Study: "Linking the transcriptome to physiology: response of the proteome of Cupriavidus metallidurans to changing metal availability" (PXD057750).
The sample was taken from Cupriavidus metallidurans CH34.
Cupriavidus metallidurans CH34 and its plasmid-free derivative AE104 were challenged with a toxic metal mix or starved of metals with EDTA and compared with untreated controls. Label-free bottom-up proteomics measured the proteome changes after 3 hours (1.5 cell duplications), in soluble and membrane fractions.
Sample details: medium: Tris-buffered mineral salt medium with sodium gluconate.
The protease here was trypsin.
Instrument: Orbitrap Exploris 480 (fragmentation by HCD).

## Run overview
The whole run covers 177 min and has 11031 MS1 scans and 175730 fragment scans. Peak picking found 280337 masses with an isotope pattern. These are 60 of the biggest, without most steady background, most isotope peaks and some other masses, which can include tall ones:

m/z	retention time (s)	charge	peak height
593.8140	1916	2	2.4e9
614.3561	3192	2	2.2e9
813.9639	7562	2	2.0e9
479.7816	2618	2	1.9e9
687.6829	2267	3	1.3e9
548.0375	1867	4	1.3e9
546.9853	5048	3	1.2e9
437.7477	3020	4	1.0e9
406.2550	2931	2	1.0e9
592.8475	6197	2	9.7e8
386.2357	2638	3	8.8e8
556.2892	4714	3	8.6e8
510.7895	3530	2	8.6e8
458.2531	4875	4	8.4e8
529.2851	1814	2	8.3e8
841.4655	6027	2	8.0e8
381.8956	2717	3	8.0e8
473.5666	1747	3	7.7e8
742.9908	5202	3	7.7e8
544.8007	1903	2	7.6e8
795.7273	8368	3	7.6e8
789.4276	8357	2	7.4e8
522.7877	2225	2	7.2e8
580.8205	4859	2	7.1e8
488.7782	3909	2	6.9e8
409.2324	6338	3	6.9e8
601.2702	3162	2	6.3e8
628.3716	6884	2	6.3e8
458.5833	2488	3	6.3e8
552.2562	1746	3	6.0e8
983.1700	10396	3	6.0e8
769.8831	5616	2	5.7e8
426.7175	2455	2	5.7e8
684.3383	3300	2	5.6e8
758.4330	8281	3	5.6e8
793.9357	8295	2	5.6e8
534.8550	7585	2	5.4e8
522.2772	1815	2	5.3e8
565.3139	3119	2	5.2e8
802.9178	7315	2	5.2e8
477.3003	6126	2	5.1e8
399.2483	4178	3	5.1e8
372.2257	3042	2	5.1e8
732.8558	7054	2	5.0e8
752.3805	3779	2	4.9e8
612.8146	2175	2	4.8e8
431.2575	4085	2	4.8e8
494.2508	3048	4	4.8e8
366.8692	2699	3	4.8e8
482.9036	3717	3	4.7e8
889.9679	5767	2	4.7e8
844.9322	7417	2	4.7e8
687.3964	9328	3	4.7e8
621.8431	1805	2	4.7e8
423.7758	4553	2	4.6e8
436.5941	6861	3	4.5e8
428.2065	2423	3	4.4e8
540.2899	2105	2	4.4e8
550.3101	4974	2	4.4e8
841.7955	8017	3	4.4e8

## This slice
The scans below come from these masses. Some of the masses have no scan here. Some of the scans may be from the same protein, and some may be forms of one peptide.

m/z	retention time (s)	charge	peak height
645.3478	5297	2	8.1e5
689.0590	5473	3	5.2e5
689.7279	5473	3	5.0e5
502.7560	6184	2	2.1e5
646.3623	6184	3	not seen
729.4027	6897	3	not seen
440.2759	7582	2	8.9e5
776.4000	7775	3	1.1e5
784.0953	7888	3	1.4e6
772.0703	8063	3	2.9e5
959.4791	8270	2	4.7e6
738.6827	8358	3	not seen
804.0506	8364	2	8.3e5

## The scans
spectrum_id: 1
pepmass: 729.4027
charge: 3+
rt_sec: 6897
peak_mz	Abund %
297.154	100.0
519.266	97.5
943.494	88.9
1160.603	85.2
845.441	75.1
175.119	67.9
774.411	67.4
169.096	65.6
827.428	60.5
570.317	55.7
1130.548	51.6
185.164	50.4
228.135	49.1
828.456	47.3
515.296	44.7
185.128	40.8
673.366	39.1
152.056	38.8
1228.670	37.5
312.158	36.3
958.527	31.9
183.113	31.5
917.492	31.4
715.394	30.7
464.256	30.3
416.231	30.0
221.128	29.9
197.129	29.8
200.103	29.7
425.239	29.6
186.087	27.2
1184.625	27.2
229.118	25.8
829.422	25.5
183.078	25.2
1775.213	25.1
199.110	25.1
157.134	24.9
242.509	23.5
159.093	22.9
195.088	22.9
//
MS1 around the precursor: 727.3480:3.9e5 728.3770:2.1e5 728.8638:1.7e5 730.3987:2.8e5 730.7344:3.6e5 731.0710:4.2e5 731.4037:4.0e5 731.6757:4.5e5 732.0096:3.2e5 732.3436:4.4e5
Peak assignments: 519.266 b5 | 943.494 b9 | 845.441 y9 | 175.119 y1 | 774.411 y8 | 169.096 internal PA | 827.428 y9-H2O | 570.317 b11-H2O^2 | 515.296 y5 | 185.128 internal AL | 673.366 y7 | 1228.670 b12 | 958.527 y10 | 715.394 b7 | 197.129 internal PV | 425.239 internal PVID | 186.087 internal GQ | 229.118 internal ID | 199.110 internal TP | 157.134 internal AL-CO | 195.088 b2
Potential peptides:
  HGQPVPVIDITALATGTPATAR [highly likely, 90%]
Source protein: Chemotaxis signal transduction protein (CheW) (Rmet_3972, Q1LG86)

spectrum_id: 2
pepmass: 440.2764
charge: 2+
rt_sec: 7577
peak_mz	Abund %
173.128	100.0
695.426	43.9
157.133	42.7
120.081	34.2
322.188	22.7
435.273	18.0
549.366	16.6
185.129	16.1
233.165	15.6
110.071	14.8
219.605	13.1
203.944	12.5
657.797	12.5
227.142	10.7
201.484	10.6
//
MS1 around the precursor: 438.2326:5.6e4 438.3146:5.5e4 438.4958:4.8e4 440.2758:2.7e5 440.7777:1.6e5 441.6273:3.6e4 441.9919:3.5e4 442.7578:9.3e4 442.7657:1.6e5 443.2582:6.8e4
Peak assignments: 695.426 y5 | 157.133 a2 | 120.081 imm F | 322.188 y2 | 435.273 y3 | 185.129 b2
Potential peptides:
  ALFLLFR [almost certain, 98%]
Source protein: Chemotaxis signal transduction protein (CheW) (Rmet_3972, Q1LG86)

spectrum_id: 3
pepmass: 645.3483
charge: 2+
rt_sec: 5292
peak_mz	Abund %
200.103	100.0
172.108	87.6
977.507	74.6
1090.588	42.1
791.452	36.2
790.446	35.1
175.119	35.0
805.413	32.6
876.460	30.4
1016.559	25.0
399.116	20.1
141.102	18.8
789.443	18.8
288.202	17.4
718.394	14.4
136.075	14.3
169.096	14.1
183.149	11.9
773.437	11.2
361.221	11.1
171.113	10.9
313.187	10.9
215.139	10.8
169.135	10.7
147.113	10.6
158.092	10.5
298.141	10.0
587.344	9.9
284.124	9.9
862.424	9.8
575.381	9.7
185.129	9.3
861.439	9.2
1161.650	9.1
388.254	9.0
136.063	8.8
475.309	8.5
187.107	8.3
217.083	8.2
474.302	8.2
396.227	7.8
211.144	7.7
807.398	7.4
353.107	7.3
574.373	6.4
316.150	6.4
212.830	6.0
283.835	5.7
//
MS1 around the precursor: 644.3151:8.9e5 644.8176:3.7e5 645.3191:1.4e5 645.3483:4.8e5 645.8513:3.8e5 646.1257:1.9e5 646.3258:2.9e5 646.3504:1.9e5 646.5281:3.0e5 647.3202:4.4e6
Peak assignments: 200.103 b3 | 172.108 a3 | 977.507 y9 | 1090.588 y10 | 876.460 y8 | 171.113 internal VA | 313.187 b4 | 215.139 internal IT | 147.113 y1 | 185.129 internal AI | 396.227 b5-H2O
Potential peptides:
  GAAITVNQVAAM(+15.99)K [less likely, 15%]
  GAATIVNQVAAM(+15.99)K [less likely, 10%]
The order of two neighbouring residues is in doubt.

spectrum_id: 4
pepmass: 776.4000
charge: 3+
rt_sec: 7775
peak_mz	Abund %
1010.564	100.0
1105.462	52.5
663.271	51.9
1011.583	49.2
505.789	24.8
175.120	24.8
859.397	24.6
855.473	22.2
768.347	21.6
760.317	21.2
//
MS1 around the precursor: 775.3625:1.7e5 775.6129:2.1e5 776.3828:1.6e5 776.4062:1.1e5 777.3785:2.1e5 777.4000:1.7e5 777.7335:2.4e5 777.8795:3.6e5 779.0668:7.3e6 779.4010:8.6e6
Peak assignments: 1010.564 y10 | 1105.462 b9 | 663.271 b5 | 505.789 y10^2 | 175.120 y1 | 859.397 b7 | 760.317 b6
Potential peptides:
  RDEFDPVMDVIPAGVQQIAAR [highly likely, 90%]
Source protein: Predicted methyltransferase (Rmet_2435, Q1LKL4)

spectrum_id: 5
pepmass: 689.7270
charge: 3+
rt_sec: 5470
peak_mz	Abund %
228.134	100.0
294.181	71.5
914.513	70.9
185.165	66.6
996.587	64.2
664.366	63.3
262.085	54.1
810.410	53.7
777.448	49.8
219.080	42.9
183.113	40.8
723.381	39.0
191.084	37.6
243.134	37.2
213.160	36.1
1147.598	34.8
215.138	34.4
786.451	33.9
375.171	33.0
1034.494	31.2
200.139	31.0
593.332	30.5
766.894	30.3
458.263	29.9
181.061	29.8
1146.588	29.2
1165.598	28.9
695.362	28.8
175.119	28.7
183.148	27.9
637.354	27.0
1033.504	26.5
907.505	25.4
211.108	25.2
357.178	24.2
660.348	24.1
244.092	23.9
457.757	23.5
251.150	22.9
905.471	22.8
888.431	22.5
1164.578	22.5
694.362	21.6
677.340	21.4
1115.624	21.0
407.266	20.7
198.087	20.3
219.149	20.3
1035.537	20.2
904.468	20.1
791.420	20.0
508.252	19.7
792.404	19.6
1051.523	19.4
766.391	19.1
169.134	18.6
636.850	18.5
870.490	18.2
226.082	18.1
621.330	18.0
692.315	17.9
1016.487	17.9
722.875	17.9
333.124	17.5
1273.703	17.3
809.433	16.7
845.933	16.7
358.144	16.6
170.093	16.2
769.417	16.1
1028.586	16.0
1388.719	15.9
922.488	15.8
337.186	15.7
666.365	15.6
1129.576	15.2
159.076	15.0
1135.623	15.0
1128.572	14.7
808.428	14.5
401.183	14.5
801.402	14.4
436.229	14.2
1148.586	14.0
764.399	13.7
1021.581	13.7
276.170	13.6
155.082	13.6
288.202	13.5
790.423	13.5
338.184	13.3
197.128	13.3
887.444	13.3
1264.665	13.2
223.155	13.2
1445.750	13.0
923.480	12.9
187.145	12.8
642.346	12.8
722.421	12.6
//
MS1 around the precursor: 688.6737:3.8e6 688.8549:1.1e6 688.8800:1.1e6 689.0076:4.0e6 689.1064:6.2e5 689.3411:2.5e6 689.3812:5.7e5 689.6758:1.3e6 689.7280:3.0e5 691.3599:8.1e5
Peak assignments: 996.587 y8 | 786.451 y6 | 458.263 b4 | 175.119 y1 | 660.348 b6 | 870.490 b8 | 769.417 y6-NH3 | 288.202 y2 | 642.346 b6-H2O
Potential peptides:
  KLSETTPLAQPIQQIEIR via the M+2 peak [more likely than not, 65%]
Source protein: Predicted methyltransferase (Rmet_2435, Q1LKL4), if the peptide is right

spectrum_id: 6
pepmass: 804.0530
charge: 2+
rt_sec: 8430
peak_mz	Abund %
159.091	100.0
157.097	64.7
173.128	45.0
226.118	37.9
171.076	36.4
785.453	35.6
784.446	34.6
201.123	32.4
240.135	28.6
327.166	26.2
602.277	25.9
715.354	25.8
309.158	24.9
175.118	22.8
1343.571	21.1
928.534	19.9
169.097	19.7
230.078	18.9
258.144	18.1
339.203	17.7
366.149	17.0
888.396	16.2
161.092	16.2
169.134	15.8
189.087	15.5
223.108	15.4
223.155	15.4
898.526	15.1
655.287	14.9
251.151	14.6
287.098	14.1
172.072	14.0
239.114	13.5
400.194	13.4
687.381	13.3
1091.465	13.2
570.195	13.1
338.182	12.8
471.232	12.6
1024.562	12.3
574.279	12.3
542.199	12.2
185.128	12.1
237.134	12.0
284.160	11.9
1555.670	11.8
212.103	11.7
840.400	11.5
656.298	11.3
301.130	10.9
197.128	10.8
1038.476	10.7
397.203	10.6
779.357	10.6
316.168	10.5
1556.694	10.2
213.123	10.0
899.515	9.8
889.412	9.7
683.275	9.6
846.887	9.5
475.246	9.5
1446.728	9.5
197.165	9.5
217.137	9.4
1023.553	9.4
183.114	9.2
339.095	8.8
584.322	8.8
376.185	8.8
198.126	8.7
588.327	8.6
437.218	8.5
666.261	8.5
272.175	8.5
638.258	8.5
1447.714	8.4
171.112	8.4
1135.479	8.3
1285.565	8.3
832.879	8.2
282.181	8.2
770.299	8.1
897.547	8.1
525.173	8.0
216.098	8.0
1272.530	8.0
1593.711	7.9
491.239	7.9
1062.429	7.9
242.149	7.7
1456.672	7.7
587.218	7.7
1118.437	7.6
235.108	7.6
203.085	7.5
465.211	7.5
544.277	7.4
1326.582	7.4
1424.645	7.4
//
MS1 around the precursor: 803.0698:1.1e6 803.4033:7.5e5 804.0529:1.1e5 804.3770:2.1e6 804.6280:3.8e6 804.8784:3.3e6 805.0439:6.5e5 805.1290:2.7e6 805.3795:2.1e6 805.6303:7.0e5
Peak assignments: none
Potential peptides: no reliable match

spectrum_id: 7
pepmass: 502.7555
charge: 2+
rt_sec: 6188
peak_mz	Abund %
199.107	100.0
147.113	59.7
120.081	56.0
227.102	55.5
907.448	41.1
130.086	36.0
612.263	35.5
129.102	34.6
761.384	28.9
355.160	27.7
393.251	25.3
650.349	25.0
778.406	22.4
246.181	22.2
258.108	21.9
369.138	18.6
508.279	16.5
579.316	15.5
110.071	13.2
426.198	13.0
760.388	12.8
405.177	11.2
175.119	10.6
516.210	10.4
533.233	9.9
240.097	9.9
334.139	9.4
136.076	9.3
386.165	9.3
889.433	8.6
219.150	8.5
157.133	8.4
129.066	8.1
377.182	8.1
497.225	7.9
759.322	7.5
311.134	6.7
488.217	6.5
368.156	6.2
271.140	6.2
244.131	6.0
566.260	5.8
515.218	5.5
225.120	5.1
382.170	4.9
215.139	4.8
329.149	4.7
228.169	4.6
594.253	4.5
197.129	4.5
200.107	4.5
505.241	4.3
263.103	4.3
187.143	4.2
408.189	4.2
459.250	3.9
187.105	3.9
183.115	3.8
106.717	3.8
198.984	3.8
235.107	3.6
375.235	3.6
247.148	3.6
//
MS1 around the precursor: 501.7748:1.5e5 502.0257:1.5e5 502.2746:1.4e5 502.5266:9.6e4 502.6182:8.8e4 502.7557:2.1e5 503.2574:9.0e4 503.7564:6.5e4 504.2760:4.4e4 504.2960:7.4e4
Peak assignments: none
Potential peptides: no confident match

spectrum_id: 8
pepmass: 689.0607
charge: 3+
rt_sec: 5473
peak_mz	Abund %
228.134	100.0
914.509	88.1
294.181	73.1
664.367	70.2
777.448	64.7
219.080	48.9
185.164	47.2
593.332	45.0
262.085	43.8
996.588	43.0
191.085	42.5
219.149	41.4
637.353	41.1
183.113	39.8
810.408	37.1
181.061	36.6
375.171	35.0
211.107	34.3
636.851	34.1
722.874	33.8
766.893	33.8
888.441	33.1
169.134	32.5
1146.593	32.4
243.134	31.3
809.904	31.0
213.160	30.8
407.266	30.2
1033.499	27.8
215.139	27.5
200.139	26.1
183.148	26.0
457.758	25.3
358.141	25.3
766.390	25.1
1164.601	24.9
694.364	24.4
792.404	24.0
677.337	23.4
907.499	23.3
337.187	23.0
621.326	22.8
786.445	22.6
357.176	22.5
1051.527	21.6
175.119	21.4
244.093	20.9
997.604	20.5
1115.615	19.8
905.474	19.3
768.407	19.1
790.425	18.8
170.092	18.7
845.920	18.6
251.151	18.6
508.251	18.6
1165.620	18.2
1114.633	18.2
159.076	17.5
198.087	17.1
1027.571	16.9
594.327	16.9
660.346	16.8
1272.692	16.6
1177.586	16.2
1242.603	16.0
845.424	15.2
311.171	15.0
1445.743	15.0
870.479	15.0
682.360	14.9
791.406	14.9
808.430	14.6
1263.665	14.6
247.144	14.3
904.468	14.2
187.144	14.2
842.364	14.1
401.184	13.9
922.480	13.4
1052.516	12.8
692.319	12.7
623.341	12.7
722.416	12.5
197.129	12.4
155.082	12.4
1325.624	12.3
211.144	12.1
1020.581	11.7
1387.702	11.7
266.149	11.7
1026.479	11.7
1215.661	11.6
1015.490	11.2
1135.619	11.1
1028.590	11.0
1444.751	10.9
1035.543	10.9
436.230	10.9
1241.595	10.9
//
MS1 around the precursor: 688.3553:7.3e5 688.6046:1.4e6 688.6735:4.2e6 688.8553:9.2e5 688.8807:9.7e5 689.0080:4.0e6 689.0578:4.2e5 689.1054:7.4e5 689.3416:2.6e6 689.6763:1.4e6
Peak assignments: 996.588 y8 | 786.445 y6 | 175.119 y1 | 660.346 b6 | 870.479 b8
Potential peptides:
  KLSETTPLAQPIQQIEIR [less likely, 30%]
Source protein: Predicted methyltransferase (Rmet_2435, Q1LKL4), if the peptide is right

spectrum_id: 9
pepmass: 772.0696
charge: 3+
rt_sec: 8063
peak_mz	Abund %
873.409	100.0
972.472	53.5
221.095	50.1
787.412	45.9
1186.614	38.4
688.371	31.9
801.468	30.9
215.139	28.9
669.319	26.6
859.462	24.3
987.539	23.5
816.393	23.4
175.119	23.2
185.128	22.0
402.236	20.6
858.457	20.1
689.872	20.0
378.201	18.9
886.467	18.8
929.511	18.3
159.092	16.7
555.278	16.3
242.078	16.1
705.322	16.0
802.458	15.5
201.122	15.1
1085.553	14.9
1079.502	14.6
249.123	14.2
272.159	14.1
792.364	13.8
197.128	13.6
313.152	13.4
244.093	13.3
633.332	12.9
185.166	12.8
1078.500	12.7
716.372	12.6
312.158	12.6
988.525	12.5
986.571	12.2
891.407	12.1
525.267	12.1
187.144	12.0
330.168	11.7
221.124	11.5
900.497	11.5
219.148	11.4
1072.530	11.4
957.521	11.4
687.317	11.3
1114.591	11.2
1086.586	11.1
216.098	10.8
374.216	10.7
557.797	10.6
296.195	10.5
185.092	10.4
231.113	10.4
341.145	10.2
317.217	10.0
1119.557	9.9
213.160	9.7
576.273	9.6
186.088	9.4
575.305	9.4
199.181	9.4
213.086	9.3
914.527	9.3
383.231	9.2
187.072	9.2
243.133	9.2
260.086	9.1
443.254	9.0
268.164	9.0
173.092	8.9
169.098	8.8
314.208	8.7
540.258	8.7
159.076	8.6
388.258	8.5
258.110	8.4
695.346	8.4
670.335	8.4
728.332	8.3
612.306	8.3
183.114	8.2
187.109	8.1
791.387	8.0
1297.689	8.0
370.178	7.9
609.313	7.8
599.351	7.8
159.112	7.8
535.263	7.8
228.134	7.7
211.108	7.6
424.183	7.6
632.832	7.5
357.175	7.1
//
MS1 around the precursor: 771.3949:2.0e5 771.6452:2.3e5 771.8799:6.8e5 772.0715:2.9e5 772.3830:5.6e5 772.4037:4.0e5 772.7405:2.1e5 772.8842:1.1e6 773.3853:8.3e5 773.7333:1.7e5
Peak assignments: 787.412 y8 | 688.371 b6 | 801.468 b7 | 175.119 y1 | 886.467 y9 | 929.511 b8 | 716.372 y7 | 1072.530 y11 | 957.521 y10 | 1114.591 b10 | 374.216 y4 | 557.797 b10^2 | 296.195 a3 | 575.305 b5 | 670.335 b12-H2O^2 | 183.114 a2 | 211.108 b2
Potential peptides:
  (-17.03)-QVIHNLLQNAQDAVAENVAAGR [almost certain, 99%]
Source protein: histidine kinase (Rmet_3560, Q1LHE4)

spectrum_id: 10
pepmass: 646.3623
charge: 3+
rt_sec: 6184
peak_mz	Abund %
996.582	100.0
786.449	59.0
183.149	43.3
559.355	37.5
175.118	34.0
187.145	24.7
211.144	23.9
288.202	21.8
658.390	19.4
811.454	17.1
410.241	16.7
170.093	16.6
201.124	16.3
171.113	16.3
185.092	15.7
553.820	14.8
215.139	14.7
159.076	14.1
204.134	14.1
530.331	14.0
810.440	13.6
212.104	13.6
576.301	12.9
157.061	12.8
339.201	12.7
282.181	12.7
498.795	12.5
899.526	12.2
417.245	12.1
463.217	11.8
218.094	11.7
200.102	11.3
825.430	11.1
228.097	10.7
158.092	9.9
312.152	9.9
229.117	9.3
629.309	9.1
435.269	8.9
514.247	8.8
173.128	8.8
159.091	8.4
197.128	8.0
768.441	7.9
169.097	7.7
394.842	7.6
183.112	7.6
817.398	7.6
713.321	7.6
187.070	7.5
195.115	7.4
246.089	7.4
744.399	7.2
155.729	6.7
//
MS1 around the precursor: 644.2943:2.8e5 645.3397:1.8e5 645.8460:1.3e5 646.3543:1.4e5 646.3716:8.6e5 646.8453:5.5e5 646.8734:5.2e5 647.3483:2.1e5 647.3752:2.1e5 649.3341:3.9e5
Peak assignments: 996.582 y8 | 786.449 y6 | 183.149 internal PL-CO | 175.118 y1 | 211.144 internal PL | 288.202 y2 | 658.390 y5 | 410.241 internal PLAQ | 201.124 b2 | 553.820 y9-H2O^2 | 530.331 y4 | 339.201 internal QPI | 282.181 internal PLA | 498.795 y8^2 | 899.526 y7 | 417.245 y3 | 200.102 internal AQ | 158.092 y1-NH3 | 312.152 b3-H2O | 629.309 b6 | 514.247 b5-H2O | 173.128 a2 | 768.441 y6-H2O | 183.112 b2-H2O
Potential peptides:
  LSETTPLAQPIQQIEIR [almost certain, 99%]
Source protein: Predicted methyltransferase (Rmet_2435, Q1LKL4)

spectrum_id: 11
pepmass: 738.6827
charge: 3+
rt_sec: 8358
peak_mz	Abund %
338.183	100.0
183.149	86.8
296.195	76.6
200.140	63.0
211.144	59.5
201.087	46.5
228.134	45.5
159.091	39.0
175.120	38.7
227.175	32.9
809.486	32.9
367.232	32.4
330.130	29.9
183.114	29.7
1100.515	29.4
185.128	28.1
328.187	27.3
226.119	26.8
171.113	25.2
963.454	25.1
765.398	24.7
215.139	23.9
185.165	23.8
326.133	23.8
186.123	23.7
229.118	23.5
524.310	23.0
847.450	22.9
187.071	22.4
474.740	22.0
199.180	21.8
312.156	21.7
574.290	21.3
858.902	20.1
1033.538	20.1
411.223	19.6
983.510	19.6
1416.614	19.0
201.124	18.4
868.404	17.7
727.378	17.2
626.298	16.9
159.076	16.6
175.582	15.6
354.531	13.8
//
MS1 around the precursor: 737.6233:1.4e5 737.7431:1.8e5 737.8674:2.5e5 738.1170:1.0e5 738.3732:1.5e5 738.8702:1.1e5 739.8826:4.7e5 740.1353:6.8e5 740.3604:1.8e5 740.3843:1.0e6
Peak assignments: none
Potential peptides: no peptide assigned

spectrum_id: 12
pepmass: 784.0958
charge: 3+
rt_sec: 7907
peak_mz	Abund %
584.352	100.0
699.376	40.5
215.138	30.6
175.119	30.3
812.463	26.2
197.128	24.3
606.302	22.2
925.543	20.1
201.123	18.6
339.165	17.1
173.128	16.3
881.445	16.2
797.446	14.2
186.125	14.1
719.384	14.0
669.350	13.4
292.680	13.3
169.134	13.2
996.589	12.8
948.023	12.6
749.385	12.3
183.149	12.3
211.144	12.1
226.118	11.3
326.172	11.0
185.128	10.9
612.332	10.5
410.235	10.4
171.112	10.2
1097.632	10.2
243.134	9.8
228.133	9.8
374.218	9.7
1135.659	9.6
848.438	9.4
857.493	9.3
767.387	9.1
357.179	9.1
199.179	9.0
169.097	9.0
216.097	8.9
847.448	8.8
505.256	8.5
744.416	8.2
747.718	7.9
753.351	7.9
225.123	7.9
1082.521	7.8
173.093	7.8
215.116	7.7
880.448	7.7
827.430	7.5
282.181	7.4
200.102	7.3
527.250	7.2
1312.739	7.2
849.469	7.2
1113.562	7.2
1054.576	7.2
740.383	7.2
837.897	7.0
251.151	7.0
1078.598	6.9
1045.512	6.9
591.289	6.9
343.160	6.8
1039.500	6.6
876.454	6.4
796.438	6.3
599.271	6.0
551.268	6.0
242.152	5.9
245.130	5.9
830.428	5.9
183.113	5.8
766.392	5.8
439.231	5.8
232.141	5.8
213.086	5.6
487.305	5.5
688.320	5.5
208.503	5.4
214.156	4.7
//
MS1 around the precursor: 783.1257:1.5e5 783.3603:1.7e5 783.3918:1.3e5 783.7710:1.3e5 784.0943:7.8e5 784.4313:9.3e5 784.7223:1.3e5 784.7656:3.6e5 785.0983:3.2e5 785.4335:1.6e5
Peak assignments: 584.352 y6 | 699.376 y7 | 215.138 a2 | 175.119 y1 | 812.463 y8 | 925.543 y9 | 339.165 b3-H2O | 669.350 b12-NH3^2 | 292.680 y6^2 | 996.589 y10 | 948.023 y18^2 | 183.149 internal PI-CO | 211.144 internal PI | 326.172 internal LDP | 185.128 internal AL | 1097.632 y11 | 243.134 b2 | 228.133 internal LN | 374.218 y4 | 357.179 b3 | 216.097 internal NT | 225.123 b2-H2O | 173.093 internal TA | 215.116 y2-NH3 | 827.430 b7 | 282.181 internal PIA | 200.102 internal AAG | 1054.576 y20^2 | 1039.500 b9 | 232.141 y2 | 213.086 internal PD | 487.305 y5
Potential peptides:
  ELNVNTRPDTLTALLDPIAAGR [almost certain, 99%]
Source protein: Predicted methyltransferase (Rmet_2435, Q1LKL4)

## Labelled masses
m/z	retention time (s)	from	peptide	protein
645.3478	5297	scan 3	GAAITVNQVAAM(+15.99)K (only a guess)	-
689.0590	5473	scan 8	KLSETTPLAQPIQQIEIR (only a guess)	Predicted methyltransferase (Q1LKL4), if the peptide is right
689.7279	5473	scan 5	KLSETTPLAQPIQQIEIR via the M+2 peak (uncertain)	Predicted methyltransferase (Q1LKL4), if the peptide is right
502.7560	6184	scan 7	unlabelled	-
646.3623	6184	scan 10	LSETTPLAQPIQQIEIR	Predicted methyltransferase (Q1LKL4)
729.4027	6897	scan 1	HGQPVPVIDITALATGTPATAR	Chemotaxis signal transduction protein (CheW) (Q1LG86)
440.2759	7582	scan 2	ALFLLFR	Chemotaxis signal transduction protein (CheW) (Q1LG86)
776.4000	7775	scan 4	RDEFDPVMDVIPAGVQQIAAR	Predicted methyltransferase (Q1LKL4)
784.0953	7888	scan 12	ELNVNTRPDTLTALLDPIAAGR	Predicted methyltransferase (Q1LKL4)
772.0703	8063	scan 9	(-17.03)-QVIHNLLQNAQDAVAENVAAGR	histidine kinase (Q1LHE4)
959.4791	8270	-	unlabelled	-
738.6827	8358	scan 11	unlabelled	-
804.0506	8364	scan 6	unlabelled	-

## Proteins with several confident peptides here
- Scans 1 and 2: 2 peptides of Chemotaxis signal transduction protein (CheW) (Rmet_3972, Q1LG86). These scans cover residues 2-8 and 47-68 of its 157 residues.
- Scans 4, 10 and 12: 3 peptides of Predicted methyltransferase (Rmet_2435, Q1LKL4). These scans cover residues 15-35 and 54-92 of its 243 residues. Scans 5 and 8 may belong here too.